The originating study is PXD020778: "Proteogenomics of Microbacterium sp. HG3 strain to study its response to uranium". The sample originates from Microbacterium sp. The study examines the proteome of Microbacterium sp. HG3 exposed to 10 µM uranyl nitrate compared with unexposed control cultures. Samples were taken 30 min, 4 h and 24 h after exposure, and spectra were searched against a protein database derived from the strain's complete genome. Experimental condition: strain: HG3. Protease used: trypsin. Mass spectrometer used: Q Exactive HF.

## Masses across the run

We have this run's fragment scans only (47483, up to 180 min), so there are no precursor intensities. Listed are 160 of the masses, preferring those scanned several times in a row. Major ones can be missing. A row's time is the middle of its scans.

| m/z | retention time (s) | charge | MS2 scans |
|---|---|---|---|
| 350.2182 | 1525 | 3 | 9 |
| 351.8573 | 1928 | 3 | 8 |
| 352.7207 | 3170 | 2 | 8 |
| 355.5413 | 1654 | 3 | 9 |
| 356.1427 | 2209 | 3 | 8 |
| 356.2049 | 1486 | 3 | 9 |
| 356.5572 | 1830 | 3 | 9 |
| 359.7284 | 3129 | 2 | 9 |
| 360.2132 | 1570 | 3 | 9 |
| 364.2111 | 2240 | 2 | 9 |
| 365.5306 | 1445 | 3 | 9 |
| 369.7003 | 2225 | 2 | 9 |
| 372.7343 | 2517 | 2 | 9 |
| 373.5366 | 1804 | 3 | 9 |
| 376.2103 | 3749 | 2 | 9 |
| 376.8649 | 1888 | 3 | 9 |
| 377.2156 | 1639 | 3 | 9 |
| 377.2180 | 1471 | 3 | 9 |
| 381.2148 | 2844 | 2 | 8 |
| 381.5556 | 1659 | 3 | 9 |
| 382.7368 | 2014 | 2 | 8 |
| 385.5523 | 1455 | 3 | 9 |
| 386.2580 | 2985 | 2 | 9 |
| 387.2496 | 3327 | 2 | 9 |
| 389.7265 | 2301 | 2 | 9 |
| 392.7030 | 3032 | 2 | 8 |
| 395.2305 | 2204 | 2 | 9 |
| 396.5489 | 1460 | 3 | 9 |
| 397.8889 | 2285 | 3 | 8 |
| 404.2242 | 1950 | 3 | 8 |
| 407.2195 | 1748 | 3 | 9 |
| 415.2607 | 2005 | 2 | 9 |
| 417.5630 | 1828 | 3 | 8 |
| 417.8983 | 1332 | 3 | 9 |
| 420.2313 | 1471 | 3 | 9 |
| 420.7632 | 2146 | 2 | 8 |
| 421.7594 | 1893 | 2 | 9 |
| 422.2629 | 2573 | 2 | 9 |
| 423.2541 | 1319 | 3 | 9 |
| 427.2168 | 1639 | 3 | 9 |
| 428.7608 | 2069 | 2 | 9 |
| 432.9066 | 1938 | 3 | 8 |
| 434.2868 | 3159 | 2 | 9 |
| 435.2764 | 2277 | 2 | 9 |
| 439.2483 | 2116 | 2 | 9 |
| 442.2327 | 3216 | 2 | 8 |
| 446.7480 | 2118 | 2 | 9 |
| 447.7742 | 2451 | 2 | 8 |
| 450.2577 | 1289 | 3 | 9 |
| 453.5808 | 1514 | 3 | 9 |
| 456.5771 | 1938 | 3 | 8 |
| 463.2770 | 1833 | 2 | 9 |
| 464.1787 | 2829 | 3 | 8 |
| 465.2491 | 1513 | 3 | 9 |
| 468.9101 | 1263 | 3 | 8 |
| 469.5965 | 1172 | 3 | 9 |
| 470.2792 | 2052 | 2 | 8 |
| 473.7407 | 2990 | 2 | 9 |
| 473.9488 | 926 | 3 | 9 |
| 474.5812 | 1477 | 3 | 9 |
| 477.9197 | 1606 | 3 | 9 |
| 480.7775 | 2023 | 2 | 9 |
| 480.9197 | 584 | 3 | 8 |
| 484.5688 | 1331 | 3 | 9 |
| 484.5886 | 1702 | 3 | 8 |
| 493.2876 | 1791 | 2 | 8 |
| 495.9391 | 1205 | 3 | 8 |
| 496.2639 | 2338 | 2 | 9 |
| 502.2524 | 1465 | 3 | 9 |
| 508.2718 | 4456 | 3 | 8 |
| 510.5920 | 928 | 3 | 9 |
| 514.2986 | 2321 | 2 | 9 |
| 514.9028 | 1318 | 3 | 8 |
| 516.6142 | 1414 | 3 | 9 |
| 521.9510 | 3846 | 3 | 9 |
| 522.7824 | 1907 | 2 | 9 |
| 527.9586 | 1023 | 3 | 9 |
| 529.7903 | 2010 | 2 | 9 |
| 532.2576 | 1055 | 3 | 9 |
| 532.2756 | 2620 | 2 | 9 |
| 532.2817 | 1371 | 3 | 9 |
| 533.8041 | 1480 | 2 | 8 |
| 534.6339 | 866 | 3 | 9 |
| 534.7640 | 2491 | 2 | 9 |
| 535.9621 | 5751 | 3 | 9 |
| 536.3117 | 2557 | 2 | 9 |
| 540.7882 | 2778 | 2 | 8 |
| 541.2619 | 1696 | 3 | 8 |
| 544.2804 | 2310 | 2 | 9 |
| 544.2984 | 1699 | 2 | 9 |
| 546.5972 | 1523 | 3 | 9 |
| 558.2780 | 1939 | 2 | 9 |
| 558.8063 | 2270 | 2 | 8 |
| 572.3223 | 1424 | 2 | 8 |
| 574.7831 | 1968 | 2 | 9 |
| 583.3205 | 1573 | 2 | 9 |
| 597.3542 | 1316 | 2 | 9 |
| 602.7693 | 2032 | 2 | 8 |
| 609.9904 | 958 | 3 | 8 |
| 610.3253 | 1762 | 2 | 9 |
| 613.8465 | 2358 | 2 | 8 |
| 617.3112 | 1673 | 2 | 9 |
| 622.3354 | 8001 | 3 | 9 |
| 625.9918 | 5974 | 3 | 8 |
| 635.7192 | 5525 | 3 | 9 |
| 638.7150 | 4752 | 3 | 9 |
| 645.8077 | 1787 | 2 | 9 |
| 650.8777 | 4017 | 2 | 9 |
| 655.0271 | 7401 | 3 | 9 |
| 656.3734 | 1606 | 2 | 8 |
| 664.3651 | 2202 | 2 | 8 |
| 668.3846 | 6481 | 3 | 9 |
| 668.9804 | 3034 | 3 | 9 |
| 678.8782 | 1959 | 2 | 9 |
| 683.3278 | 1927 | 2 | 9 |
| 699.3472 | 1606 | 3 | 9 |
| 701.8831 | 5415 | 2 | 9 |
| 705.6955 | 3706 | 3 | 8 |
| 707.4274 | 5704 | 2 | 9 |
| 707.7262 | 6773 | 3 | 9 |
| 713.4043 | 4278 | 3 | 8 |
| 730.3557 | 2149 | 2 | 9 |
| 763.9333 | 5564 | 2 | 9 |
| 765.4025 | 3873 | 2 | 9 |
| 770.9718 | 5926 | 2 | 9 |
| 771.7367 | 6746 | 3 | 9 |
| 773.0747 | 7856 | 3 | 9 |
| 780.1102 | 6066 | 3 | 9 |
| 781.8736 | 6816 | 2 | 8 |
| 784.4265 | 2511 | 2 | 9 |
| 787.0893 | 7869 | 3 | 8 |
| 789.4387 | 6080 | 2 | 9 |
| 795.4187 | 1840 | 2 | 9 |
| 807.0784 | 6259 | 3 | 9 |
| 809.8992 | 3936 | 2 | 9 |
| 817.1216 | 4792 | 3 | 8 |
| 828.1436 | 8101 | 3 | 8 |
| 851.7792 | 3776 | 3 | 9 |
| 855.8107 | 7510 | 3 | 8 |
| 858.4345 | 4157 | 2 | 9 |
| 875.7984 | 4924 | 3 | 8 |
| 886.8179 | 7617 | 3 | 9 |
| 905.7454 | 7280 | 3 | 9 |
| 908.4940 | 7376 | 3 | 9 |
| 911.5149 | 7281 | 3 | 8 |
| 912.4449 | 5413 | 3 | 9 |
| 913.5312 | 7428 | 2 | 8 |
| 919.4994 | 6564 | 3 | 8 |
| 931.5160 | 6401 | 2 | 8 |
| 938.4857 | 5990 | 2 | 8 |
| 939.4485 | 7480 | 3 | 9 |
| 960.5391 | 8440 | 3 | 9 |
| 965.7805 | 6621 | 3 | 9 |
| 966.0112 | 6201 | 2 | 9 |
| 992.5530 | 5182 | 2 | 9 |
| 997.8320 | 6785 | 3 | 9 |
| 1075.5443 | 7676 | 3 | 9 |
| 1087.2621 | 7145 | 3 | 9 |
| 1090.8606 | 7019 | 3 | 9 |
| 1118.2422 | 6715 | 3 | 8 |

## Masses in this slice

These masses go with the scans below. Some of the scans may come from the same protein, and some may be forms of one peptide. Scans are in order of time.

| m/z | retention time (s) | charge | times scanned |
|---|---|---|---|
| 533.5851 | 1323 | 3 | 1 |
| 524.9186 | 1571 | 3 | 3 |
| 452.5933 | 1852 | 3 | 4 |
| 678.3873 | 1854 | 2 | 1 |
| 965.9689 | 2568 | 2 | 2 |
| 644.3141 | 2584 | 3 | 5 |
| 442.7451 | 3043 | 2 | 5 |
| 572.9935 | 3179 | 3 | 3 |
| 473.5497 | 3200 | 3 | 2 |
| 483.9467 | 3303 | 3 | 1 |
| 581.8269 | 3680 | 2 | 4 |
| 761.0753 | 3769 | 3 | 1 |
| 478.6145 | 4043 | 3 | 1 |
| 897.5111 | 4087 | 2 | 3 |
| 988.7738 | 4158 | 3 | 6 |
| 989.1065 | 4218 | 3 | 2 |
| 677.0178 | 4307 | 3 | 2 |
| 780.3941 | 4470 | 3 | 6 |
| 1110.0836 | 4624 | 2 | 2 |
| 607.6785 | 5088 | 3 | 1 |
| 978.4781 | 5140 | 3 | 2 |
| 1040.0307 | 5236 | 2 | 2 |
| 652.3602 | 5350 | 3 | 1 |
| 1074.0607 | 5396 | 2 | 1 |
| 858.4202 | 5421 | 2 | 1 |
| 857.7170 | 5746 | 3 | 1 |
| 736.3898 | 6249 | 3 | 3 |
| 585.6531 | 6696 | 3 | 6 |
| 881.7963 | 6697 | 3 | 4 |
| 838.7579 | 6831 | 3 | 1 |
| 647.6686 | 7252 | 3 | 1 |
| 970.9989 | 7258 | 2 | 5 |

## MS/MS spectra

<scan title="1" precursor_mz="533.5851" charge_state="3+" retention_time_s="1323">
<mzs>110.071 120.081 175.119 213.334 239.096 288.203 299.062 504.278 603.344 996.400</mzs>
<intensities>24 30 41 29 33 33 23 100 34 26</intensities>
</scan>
What each peak is:
y1 175.119
y2 288.203
y4 504.278
y5 603.344
b11 996.400
imm(H) 110.071
Leading candidate: LDDGHGSEGGAVSELR (90%)
Protein: Glycosyltransferase family 2 protein (F6W70_05895, A0AAD3X5U6, Microbacterium maritypicum)

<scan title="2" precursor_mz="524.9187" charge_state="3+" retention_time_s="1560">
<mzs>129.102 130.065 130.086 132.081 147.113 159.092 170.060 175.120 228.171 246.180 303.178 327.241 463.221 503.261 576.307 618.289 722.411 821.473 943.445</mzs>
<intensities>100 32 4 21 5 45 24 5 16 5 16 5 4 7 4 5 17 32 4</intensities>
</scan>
What each peak is:
y1 175.120
y2 303.178
y4 503.261
y5 618.289
y8 943.445
y8-H2O 2+ 463.221
imm(W) 159.092
Leading candidate: WTGERPDLDAEQR (90%)

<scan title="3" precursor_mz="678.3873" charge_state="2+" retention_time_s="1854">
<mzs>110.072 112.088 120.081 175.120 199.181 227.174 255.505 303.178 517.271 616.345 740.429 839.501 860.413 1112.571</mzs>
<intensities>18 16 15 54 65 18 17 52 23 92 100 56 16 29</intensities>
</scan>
What each peak is:
y1 175.120
y5 517.271
y6 616.345
y8 860.413
b2 227.174
b6 740.429
b7 839.501
y10-NH3 1112.571
a2 199.181
imm(R-NH3) 112.088
Leading candidate: LILREDVPTSGR (90%)

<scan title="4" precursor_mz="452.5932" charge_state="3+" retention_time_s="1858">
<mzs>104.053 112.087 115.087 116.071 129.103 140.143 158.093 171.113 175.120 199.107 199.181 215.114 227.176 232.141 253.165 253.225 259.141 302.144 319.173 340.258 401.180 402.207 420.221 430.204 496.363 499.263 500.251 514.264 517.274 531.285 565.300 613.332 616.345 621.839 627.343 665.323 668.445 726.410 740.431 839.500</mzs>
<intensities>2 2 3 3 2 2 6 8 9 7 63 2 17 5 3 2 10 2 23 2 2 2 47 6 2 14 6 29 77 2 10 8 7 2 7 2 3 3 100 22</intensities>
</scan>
The same neutral mass as scan 3, in a different charge state and at about the same time. Shared peaks include scan 3's b2, b6, b7, y1, y5 and y6.
What each peak is:
y1 175.120
y2 232.141
y3 319.173
y4 420.221
y5 517.274
y5 2+ 259.141
y6 616.345
y10 2+ 565.300
y11 2+ 621.839
b2 227.176
b3 340.258
b4 496.363
b6 740.431
b7 839.500
y1-NH3 158.093
y2-NH3 215.114
y3-NH3 302.144
y4-H2O 402.207
y5-H2O 499.263
y5-NH3 500.251
y11-NH3 2+ 613.332
a2 199.181
PT-CO internal 171.113
PT internal 199.107
RED internal 401.180
LRED internal 514.264
imm(R-NH3) 112.087
Leading candidate: LILREDVPTSGR (99%)

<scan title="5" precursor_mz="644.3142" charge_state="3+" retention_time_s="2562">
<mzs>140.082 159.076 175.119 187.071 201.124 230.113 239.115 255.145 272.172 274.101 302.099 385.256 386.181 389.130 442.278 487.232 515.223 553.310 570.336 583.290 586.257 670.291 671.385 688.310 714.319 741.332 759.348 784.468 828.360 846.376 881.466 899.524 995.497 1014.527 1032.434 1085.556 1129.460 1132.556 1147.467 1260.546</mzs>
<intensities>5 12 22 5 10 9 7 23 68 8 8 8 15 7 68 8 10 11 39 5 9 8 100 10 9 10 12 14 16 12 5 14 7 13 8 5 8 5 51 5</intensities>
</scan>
What each peak is:
y1 175.119
y2 272.172
y3 385.256
y4 442.278
y5 570.336
y6 671.385
y7 784.468
y9 1014.527
y10 1085.556
b3 386.181
b4 487.232
b7 688.310
b8 759.348
b9 846.376
b11 1032.434
b12 1147.467
b13 1260.546
y2-NH3 255.145
y5-NH3 553.310
b7-H2O 670.291
b8-H2O 741.332
b9-H2O 828.360
b12-H2O 1129.460
TG internal 159.076
AD internal 187.071
TQ internal 230.113
HT internal 239.115
SAD internal 274.101
ADD internal 302.099
SADD internal 389.130
Leading candidate: TFHTGGSASADDITQGLPR (99%)
Protein: DNA-directed RNA polymerase subunit beta' (rpoC, A0AAJ5VCT3, Microbacterium maritypicum)

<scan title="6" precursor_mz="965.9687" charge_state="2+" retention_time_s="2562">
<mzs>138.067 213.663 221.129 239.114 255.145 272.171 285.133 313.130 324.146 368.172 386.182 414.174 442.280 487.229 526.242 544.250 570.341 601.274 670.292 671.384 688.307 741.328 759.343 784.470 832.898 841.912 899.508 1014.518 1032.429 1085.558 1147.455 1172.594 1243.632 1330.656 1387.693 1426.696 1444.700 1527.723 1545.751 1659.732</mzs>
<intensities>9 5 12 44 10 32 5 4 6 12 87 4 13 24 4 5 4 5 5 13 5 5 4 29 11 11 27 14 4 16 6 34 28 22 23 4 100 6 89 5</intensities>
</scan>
Same neutral mass as scan 5, in a different charge state and at about the same time. Shared peaks include scan 5's b12, y2, y4, y5, y6, y7, y9 and y10.
What each peak is:
y2 272.171
y4 442.280
y5 570.341
y6 671.384
y7 784.470
y8 899.508
y9 1014.518
y10 1085.558
y11 1172.594
y12 1243.632
y13 1330.656
y14 1387.693
y15 1444.700
y16 1545.751
y17 2+ 841.912
b3 386.182
b4 487.229
b5 544.250
b6 601.274
b7 688.307
b8 759.343
b11 1032.429
b12 1147.455
y2-NH3 255.145
y15-H2O 1426.696
y16-H2O 1527.723
y17-H2O 2+ 832.898
b3-H2O 368.172
b5-H2O 526.242
b7-H2O 670.292
b8-H2O 741.328
a2 221.129
HT internal 239.114
FH internal 285.133
Leading candidate: TFHTGGSASADDITQGLPR (99%)
Protein: DNA-directed RNA polymerase subunit beta' (rpoC, A0AAJ5VCT3, Microbacterium maritypicum)

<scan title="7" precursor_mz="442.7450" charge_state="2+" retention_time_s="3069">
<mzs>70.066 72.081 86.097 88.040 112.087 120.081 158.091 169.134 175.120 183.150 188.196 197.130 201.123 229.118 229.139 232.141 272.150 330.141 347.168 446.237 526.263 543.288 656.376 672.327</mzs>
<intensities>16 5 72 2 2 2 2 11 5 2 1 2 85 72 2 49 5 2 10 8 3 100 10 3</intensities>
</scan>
What each peak is:
y1 175.120
y2 232.141
y3 347.168
y4 446.237
y5 543.288
y5 2+ 272.150
y6 656.376
b2 229.118
y1-NH3 158.091
y3-NH3 330.141
y5-NH3 526.263
a1 88.040
a2 201.123
PV-CO internal 169.134
PV internal 197.130
imm(P) 70.066
imm(V) 72.081
imm(L/I) 86.097
imm(R-NH3) 112.087
Leading candidate: DLLPVDGR (99%)

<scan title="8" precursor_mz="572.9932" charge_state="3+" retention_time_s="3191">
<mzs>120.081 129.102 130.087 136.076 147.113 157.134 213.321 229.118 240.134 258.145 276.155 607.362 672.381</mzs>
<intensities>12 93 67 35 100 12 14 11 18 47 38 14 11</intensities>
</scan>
What each peak is:
y1 147.113
y2 276.155
y1-H2O 129.102
y1-NH3 130.087
y2-H2O 258.145
imm(Y) 136.076
Leading candidate: KPETINYRTLKPEK (60%)
Protein: DNA-directed RNA polymerase subunit beta' (rpoC, A0AAJ5VCT3, Microbacterium maritypicum), if the peptide is right

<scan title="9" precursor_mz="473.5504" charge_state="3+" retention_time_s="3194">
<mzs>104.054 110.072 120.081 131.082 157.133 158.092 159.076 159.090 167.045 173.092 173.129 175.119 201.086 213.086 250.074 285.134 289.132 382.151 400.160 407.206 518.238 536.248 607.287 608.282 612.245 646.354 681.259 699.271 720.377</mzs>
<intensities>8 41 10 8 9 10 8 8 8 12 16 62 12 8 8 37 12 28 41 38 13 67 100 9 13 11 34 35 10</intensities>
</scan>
What each peak is:
y1 175.119
y3 407.206
y4 536.248
y5 607.287
y6 720.377
b2 285.134
b3 400.160
b5 612.245
b6 699.271
y1-NH3 158.092
y2-NH3 289.132
y4-H2O 518.238
b3-H2O 382.151
b6-H2O 681.259
AE-CO internal 173.092
AE internal 201.086
DP internal 213.086
imm(M) 104.054
imm(H) 110.072
imm(F) 120.081
Leading candidate: HFDPDSLAETMR (99%)

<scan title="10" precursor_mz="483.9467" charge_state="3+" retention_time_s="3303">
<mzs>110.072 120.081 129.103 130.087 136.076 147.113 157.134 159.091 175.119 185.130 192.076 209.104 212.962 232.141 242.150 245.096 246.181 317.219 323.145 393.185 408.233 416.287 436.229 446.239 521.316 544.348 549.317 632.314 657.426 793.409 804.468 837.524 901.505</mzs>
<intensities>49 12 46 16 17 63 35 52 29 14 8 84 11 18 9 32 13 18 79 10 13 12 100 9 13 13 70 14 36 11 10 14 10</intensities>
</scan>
What each peak is:
y1 147.113
y2 246.181
y3 317.219
y4 416.287
y5 544.348
y6 657.426
y7 804.468
y8 901.505
b2 209.104
b3 323.145
b4 436.229
b5 549.317
b7 793.409
y1-H2O 129.103
y1-NH3 130.087
y8-CH4SO 837.524
a4 408.233
LQ internal 242.150
PM(+15.99) internal 245.096
imm(H) 110.072
Leading candidate: AHNLLPM(+15.99)LQVAVK (99%)

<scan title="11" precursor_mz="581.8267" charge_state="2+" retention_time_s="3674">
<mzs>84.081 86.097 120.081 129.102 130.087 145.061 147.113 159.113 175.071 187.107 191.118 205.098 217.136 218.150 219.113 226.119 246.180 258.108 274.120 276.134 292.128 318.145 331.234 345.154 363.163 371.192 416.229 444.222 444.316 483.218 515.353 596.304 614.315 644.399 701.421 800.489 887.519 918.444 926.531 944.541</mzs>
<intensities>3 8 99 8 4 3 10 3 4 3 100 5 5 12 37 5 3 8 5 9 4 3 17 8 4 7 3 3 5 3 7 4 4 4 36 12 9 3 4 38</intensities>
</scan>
What each peak is:
y1 147.113
y2 218.150
y3 331.234
y4 444.316
y5 515.353
y6 644.399
y7 701.421
y8 800.489
y9 887.519
y10 944.541
b2 219.113
b3 276.134
b4 363.163
y1-H2O 129.102
y1-NH3 130.087
y10-H2O 926.531
b4-H2O 345.154
b5-H2O 444.222
a2 191.118
GS internal 145.061
SV-CO internal 159.113
SV internal 187.107
FG internal 205.098
GEA internal 258.108
FGS-H2O internal 274.120
FGS internal 292.128
GEAI internal 371.192
imm(K-NH3) 84.081
imm(L/I) 86.097
imm(F) 120.081
Leading candidate: AFGSVGEAILAK (99%)
Protein: DNA-directed RNA polymerase subunit beta' (rpoC, A0AAJ5VCT3, Microbacterium maritypicum)

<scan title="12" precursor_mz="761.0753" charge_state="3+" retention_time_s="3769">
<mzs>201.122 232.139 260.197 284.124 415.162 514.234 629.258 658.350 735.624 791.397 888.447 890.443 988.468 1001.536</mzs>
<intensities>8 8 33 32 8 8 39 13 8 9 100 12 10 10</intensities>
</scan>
What each peak is:
y2 260.197
y7 791.397
y8 888.447
y9 1001.536
VT internal 201.122
PGE internal 284.124
PGEM internal 415.162
PGEMV internal 514.234
PGEMVD internal 629.258
Leading candidate: KVTVVDHADTTLLPGEMVDLK (60%)
Protein: DNA-directed RNA polymerase subunit beta' (rpoC, A0AAJ5VCT3, Microbacterium maritypicum), if the peptide is right

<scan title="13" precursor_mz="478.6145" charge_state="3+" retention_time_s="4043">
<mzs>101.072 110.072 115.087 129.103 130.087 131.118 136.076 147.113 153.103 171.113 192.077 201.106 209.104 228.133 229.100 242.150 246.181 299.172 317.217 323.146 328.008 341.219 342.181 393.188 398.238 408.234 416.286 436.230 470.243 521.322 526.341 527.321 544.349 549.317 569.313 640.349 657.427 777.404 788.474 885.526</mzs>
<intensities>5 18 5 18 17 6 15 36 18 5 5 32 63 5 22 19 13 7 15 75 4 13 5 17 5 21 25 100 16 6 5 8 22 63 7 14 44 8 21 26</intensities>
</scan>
Against scan 10, the neutral mass is about 16.00 Da lighter. Shared peaks include that scan's b4, b5, y1, y2, y3, y4, y5 and y6. Moved by the same mass: scan 10's b7 to 777.404, y7 to 788.474, y8 to 885.526.
What each peak is:
y1 147.113
y2 246.181
y3 317.217
y4 416.286
y5 544.349
y6 657.427
y7 788.474
y8 885.526
b2 209.104
b3 323.146
b4 436.230
b5 549.317
b7 777.404
y1-H2O 129.103
y1-NH3 130.087
y5-NH3 527.321
a4 408.234
a5 521.322
VA internal 171.113
PM-CO internal 201.106
NL internal 228.133
PM internal 229.100
LQ internal 242.150
QVA internal 299.172
NLL internal 341.219
QVAV internal 398.238
PMLQ internal 470.243
PMLQV internal 569.313
PMLQVA internal 640.349
imm(Q) 101.072
imm(H) 110.072
Leading candidate: AHNLLPMLQVAVK (99%)

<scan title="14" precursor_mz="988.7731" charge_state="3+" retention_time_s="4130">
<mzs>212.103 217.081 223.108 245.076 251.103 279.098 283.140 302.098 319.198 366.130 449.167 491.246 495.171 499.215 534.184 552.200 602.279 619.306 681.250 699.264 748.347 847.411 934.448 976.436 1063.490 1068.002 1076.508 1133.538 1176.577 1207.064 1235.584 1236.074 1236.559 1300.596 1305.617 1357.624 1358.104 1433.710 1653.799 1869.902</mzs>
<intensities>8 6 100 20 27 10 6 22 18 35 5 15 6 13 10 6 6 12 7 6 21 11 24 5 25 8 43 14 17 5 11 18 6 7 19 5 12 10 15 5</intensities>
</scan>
What each peak is:
y3 319.198
y5 491.246
y6 619.306
y7 748.347
y8 847.411
y9 934.448
y10 1063.490
y11 1176.577
y12 1305.617
y13 1433.710
y15 1653.799
y20 2+ 1076.508
y21 2+ 1133.538
y22 2+ 1207.064
y23 2+ 1235.584
b2 251.103
b3 366.130
b4 495.171
b5 552.200
b6 699.264
y6-NH3 602.279
y20-NH3 2+ 1068.002
b5-H2O 534.184
b6-H2O 681.250
a2 223.108
NP internal 212.103
TD internal 217.081
DE internal 245.076
YD internal 279.098
PNA internal 283.140
DEG internal 302.098
DEGF internal 449.167
PNATD internal 499.215
Leading candidate: SYDEGFNPNATDGYKEIESVEQGDTAK (99%)

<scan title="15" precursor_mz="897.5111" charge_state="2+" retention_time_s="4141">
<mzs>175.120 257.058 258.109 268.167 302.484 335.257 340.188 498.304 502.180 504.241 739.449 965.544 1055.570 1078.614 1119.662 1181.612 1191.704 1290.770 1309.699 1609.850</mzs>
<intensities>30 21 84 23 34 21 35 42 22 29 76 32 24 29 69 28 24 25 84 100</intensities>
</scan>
What each peak is:
y4 504.241
y9 1055.570
b4 498.304
b7 739.449
b9 965.544
b10 1078.614
b11 1191.704
b12 1290.770
PEI internal 340.188
Leading candidate: RLIDLGAPEIIVNNEK (90%)
Protein: DNA-directed RNA polymerase subunit beta' (rpoC, A0AAJ5VCT3, Microbacterium maritypicum)

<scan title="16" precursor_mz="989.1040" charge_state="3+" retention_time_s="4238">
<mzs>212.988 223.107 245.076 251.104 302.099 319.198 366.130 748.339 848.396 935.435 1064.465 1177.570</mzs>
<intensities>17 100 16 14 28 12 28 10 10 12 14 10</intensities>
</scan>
Against scan 14, this peptide measures about 0.99 Da heavier. Recurring here: that scan's b2, b3 and y3. Shifted by that mass: scan 14's y8 to 848.396, y9 to 935.435, y10 to 1064.465, y11 to 1177.570.
What each peak is:
y3 319.198
y8 848.396
y9 935.435
y10 1064.465
y11 1177.570
b2 251.104
b3 366.130
a2 223.107
DE internal 245.076
DEG internal 302.099
Leading candidate: SYDEGFNPNATDGYKEIESVEQ(+0.98)GDTAK (70%) or SYDEGFNPNATDGYKEIESVEQGDTAK with an M+1 precursor (5%)
The extra dalton could be deamidation or an isotope peak.

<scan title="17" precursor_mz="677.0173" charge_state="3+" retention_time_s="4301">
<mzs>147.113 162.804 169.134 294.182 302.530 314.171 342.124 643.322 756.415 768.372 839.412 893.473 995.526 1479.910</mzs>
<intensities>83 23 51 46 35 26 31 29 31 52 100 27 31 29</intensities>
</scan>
What each peak is:
y1 147.113
y2 294.182
y4 643.322
y5 756.415
y6 893.473
b3 342.124
b7 768.372
b8 839.412
ELA internal 314.171
Leading candidate: M(+15.99)GHIELAAPVTHIWYFK (99%)
Protein: DNA-directed RNA polymerase subunit beta' (rpoC, A0AAJ5VCT3, Microbacterium maritypicum)

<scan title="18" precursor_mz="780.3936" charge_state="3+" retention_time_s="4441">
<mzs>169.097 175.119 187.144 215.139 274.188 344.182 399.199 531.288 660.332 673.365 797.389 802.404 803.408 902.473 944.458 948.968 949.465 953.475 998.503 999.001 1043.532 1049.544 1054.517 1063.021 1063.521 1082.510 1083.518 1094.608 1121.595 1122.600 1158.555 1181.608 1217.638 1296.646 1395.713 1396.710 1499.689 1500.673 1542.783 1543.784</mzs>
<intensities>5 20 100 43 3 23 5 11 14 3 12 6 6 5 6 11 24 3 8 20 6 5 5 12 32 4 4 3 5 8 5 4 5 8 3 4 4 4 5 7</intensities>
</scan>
What each peak is:
y1 175.119
y4 531.288
y5 660.332
y6 797.389
y6 2+ 399.199
y7 944.458
y8 1043.532
y9 1158.555
y12 1499.689
y16 2+ 948.968
y17 2+ 998.503
y18 2+ 1063.021
b2 215.139
b3 344.182
b11 1181.608
b12 1296.646
b13 1395.713
b14 1542.783
y18-NH3 2+ 1054.517
a2 187.144
y16 2+ isotope 949.465
y17 2+ isotope 999.001
b13 isotope 1396.710
b14 isotope 1543.784
Leading candidate: TLEVGALRPEDDVFHELQDR (99%)
Protein: DNA-directed RNA polymerase subunit beta' (rpoC, A0AAJ5VCT3, Microbacterium maritypicum)

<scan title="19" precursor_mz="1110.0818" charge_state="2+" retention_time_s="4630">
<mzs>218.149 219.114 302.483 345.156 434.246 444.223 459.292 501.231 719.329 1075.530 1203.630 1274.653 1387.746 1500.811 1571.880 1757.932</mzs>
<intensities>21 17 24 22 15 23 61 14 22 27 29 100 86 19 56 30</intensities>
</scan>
Compared with scan 11, the neutral mass is about 1056.51 Da heavier. The peaks in common include that scan's b2 and y2. Shifted by that mass: scan 11's y1 to 1203.630 (y11 here), y3 to 1387.746 (y13 here), y4 to 1500.811 (y14 here), y5 to 1571.880 (y15 here), y7 to 1757.932 (y17 here).
What each peak is:
y2 218.149
y4 459.292
y10 1075.530
y11 1203.630
y12 1274.653
y13 1387.746
y14 1500.811
y15 1571.880
y17 1757.932
b2 219.114
b8 719.329
b4-H2O 345.156
b5-H2O 444.223
Leading candidate: AFGSVGEAILAKDEGSLDLQAK (90%)
Protein: DNA-directed RNA polymerase subunit beta' (rpoC, A0AAJ5VCT3, Microbacterium maritypicum)

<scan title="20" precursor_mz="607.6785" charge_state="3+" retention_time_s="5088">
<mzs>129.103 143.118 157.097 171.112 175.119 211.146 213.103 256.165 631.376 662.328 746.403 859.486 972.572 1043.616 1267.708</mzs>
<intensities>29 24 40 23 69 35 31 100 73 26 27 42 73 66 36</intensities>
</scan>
What each peak is:
y1 175.119
y5 631.376
y6 746.403
y7 859.486
y8 972.572
y9 1043.616
y11 1267.708
b2 157.097
b3 256.165
a2 129.103
VA-CO internal 143.118
VA internal 171.112
Leading candidate: VGVVAQSHAIIDTLLER (99%)

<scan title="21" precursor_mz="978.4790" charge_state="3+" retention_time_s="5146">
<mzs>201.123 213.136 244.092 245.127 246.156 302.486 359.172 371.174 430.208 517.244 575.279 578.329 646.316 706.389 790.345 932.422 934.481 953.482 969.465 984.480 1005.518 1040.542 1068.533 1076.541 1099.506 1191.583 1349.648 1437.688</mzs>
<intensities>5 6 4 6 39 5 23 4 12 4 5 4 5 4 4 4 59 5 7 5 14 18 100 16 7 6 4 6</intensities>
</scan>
What each peak is:
y6 578.329
y8 706.389
y10 934.481
y11 1005.518
y13 1191.583
y15 1349.648
b2 244.092
b8 969.465
b9 1068.533
y2-NH3 201.123
a9 1040.542
PF internal 245.127
PFN internal 359.172
AAPM internal 371.174
PFNA internal 430.208
PFNAS internal 517.244
Leading candidate: DQETREPLVPFNASGTDAAPMGAFAAAAK (90%)

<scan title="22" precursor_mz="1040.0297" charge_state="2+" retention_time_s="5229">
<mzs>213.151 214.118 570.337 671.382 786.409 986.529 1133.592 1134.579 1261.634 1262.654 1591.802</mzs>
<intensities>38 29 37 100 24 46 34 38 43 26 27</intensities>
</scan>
What each peak is:
y6 570.337
y7 671.382
y8 786.409
y10 986.529
y11 1133.592
b3 214.118
Leading candidate: AAAAGFDTLQFTVDTPVAGAR (90%)

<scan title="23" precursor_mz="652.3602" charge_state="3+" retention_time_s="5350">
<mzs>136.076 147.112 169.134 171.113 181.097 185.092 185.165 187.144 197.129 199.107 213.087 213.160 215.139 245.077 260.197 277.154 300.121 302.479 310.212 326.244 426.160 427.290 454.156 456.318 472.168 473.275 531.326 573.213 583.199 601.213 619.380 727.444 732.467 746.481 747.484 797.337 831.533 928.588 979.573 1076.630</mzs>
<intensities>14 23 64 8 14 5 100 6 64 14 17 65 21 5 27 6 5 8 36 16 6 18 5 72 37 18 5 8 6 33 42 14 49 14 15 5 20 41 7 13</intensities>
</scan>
What each peak is:
y1 147.112
y2 260.197
y4 456.318
y5 619.380
y6 732.467
y7 831.533
y8 928.588
b2 213.160
b3 326.244
b4 427.290
a2 185.165
PV-CO internal 169.134
TP-CO internal 171.113
TP-H2O internal 181.097
PD-CO internal 185.092
LT-CO internal 187.144
PV internal 197.129
TP internal 199.107
PD internal 213.087
LT internal 215.139
DE internal 245.077
IY internal 277.154
PDS internal 300.121
PVI internal 310.212
PDSGD internal 472.168
PVIY internal 473.275
PDSGDE internal 601.213
imm(Y) 136.076
Leading candidate: VILTPDSGDEPVIYPVLK (99%)
Protein: DNA-directed RNA polymerase subunit beta' (rpoC, A0AAJ5VCT3, Microbacterium maritypicum)

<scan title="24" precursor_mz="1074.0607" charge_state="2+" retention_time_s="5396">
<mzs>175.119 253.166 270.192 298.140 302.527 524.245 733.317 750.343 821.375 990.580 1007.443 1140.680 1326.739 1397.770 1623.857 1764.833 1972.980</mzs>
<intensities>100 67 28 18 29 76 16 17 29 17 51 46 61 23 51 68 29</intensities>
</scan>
What each peak is:
y1 175.119
y4 524.245
y6 750.343
y7 821.375
y9 1007.443
y16 1764.833
b2 270.192
b10 1140.680
b12 1326.739
b13 1397.770
b15 1623.857
b18 1972.980
y6-NH3 733.317
b2-NH3 253.166
EAP internal 298.140
Leading candidate: IRIPGLTFLEGEAPEGYER (90%)
Protein: DNA-directed RNA polymerase subunit beta' (rpoC, A0AAJ5VCT3, Microbacterium maritypicum)

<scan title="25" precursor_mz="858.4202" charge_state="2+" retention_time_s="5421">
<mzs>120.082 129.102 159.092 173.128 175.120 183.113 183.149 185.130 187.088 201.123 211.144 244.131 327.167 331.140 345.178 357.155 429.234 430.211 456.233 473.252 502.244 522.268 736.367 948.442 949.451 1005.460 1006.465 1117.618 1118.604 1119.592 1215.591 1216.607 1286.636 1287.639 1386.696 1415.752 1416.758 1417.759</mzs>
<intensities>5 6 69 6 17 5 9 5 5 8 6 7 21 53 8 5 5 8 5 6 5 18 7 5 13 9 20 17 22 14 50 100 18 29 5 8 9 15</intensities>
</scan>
What each peak is:
y1 175.120
y4 522.268
y6 736.367
y8 948.442
y9 1005.460
y11 1215.591
y12 1286.636
b3 331.140
b4 430.211
PL-CO internal 183.149
PL internal 211.144
imm(F) 120.082
imm(W) 159.092
Leading candidate: SGWVAPLGPDVDAFER (99%)

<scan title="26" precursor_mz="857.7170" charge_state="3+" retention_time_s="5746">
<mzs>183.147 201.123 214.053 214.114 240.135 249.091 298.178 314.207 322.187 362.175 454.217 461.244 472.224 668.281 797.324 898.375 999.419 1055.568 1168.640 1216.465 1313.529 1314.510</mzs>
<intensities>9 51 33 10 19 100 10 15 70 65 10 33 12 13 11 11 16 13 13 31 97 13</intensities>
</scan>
What each peak is:
y2 322.187
y5 668.281
y6 797.324
y7 898.375
y8 999.419
y10 1216.465
y11 1313.529
b2 201.123
b3 314.207
PAA internal 240.135
PAAMT internal 472.224
Leading candidate: TVLYFYPAAMTPGC(+57.02)TTEAC(+57.02)DFR (90%)

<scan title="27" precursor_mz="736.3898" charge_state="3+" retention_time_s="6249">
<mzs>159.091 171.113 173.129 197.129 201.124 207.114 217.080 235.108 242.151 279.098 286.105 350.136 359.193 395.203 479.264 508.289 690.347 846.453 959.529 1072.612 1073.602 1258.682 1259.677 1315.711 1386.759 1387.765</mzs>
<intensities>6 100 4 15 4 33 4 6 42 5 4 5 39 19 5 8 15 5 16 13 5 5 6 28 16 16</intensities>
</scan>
What each peak is:
y3 359.193
y6 690.347
y7 846.453
y8 959.529
y9 1072.612
y10 1258.682
y11 1315.711
y12 1386.759
b2 171.113
b3 242.151
SL-CO internal 173.129
SL internal 201.124
AY-CO internal 207.114
DT internal 217.080
AY internal 235.108
YD internal 279.098
AYD internal 350.136
imm(W) 159.091
y10 isotope 1259.677
y12 isotope 1387.765
Leading candidate: GLAYDTSLAGWLLRPSFPDK (99%)

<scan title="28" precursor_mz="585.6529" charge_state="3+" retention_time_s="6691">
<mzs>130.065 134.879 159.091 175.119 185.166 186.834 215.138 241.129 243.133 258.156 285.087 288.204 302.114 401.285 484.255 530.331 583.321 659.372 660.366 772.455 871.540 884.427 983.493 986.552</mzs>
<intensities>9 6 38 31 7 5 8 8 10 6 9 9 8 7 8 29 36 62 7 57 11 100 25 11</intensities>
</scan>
What each peak is:
y1 175.119
y2 288.204
y3 401.285
y4 530.331
y5 659.372
y6 772.455
y8 986.552
b2 258.156
b4 484.255
b5 583.321
b7 884.427
b8 983.493
b2-NH3 241.129
LE-CO internal 215.138
LE internal 243.133
WD internal 302.114
imm(W) 159.091
Leading candidate: TRPEVWDVLEEIIR (99%)
Protein: DNA-directed RNA polymerase subunit beta' (rpoC, A0AAJ5VCT3, Microbacterium maritypicum)

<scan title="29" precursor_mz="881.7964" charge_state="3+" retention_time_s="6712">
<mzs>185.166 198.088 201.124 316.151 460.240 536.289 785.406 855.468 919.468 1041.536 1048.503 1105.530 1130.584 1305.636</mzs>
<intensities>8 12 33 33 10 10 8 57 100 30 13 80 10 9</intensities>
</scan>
What each peak is:
y4 536.289
y8 919.468
y8 2+ 460.240
y9 1048.503
y10 1105.530
y12 1305.636
b2 201.124
b3 316.151
b8 785.406
y8-CH4SO 855.468
y10-CH4SO 1041.536
Leading candidate: TVDIGEAVGIIAAQSIGEPGTQLTM(+15.99)R (90%)
Protein: DNA-directed RNA polymerase subunit beta' (rpoC, A0AAJ5VCT3, Microbacterium maritypicum)

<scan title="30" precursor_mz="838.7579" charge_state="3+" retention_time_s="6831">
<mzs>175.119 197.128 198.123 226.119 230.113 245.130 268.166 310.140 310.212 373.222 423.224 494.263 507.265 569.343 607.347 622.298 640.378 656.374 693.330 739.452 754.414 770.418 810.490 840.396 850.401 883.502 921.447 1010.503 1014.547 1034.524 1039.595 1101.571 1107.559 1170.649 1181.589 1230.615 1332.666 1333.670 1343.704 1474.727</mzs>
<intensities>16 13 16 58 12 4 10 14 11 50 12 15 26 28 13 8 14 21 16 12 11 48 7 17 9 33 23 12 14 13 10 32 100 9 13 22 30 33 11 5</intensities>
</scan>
What each peak is: none made
Leading candidate: not identified
Several fragments fit a peptide of similar m/z: MAKPVIVATQMLESMINSPVPTR [z=3] - y1 175.119, y3 373.222, y5 569.343, y6 656.374, b7 739.452, y7 770.418, b8 810.490, y8 883.502, y9 1014.547, b10 1039.595, y10 1101.571, y11 1230.615, y12 1343.704

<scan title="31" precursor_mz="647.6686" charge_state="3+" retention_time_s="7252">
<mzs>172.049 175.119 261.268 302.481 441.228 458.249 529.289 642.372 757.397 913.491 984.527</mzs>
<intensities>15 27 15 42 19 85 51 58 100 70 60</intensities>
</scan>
What each peak is:
y1 175.119
y3 458.249
y4 529.289
y5 642.372
y6 757.397
y8 913.491
y9 984.527
y3-NH3 441.228
Leading candidate: TWDELQALAGVDLAPWR (90%)

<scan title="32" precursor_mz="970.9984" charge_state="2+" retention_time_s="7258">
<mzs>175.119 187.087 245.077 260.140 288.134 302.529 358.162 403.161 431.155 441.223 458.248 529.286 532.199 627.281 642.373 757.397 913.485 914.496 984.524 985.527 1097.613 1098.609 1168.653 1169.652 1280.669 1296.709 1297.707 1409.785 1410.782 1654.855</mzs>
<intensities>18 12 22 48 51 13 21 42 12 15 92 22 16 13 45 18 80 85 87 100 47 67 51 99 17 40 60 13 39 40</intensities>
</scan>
Same neutral mass as scan 31, at another charge and at about the same time. The peaks in common include scan 31's y1, y3, y4, y5, y6, y8 and y9.
What each peak is:
y1 175.119
y3 458.248
y4 529.286
y5 642.373
y6 757.397
y8 913.485
y9 984.524
y10 1097.613
y11 1168.653
y12 1296.709
y13 1409.785
b2 288.134
b3 403.161
b4 532.199
y3-NH3 441.223
b5-H2O 627.281
a2 260.140
DE internal 245.077
DEL internal 358.162
WDE internal 431.155
y8 isotope 914.496
y9 isotope 985.527
y12 isotope 1297.707
Leading candidate: TWDELQALAGVDLAPWR (99%)

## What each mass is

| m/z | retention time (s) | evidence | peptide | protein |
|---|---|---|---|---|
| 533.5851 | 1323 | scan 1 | LDDGHGSEGGAVSELR | Glycosyltransferase family 2 protein (A0AAD3X5U6) |
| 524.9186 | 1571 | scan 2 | WTGERPDLDAEQR | - |
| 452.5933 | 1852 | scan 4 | LILREDVPTSGR | - |
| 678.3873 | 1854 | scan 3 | LILREDVPTSGR | - |
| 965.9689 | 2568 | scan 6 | TFHTGGSASADDITQGLPR | rpoC |
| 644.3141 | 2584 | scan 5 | TFHTGGSASADDITQGLPR | rpoC |
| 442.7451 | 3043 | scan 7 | DLLPVDGR | - |
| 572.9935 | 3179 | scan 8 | KPETINYRTLKPEK (uncertain) | rpoC, if the peptide is right |
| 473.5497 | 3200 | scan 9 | HFDPDSLAETMR | - |
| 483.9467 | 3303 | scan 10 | AHNLLPM(+15.99)LQVAVK | - |
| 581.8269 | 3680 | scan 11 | AFGSVGEAILAK | rpoC |
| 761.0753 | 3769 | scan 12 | KVTVVDHADTTLLPGEMVDLK (uncertain) | rpoC, if the peptide is right |
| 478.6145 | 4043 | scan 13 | AHNLLPMLQVAVK | - |
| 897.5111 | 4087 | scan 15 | RLIDLGAPEIIVNNEK | rpoC |
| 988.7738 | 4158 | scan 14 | SYDEGFNPNATDGYKEIESVEQGDTAK | - |
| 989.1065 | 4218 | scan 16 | SYDEGFNPNATDGYKEIESVEQ(+0.98)GDTAK (uncertain) | - |
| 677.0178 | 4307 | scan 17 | M(+15.99)GHIELAAPVTHIWYFK | rpoC |
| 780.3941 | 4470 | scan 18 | TLEVGALRPEDDVFHELQDR | rpoC |
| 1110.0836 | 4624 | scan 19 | AFGSVGEAILAKDEGSLDLQAK | rpoC |
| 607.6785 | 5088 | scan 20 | VGVVAQSHAIIDTLLER | - |
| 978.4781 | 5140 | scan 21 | DQETREPLVPFNASGTDAAPMGAFAAAAK | - |
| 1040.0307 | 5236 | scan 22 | AAAAGFDTLQFTVDTPVAGAR | - |
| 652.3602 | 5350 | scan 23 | VILTPDSGDEPVIYPVLK | rpoC |
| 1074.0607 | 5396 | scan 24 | IRIPGLTFLEGEAPEGYER | rpoC |
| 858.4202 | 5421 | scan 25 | SGWVAPLGPDVDAFER | - |
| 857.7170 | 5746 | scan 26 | TVLYFYPAAMTPGC(+57.02)TTEAC(+57.02)DFR | - |
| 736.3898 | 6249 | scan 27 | GLAYDTSLAGWLLRPSFPDK | - |
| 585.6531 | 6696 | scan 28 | TRPEVWDVLEEIIR | rpoC |
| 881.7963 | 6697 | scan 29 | TVDIGEAVGIIAAQSIGEPGTQLTM(+15.99)R | rpoC |
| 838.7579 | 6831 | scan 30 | unknown | - |
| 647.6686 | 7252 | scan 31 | TWDELQALAGVDLAPWR | - |
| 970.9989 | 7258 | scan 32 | TWDELQALAGVDLAPWR | - |

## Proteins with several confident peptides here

- Scans 5, 6, 11, 15, 17, 18, 19, 23, 24, 28 and 29: 10 peptides of DNA-directed RNA polymerase subunit beta' (rpoC, A0AAJ5VCT3, Microbacterium maritypicum). These scans cover residues 92-108, 228-247, 356-371, 479-492, 601-622, 625-643, 971-1015 and 1049-1066 of its 1291 residues. Scans 8 and 12 may belong here too.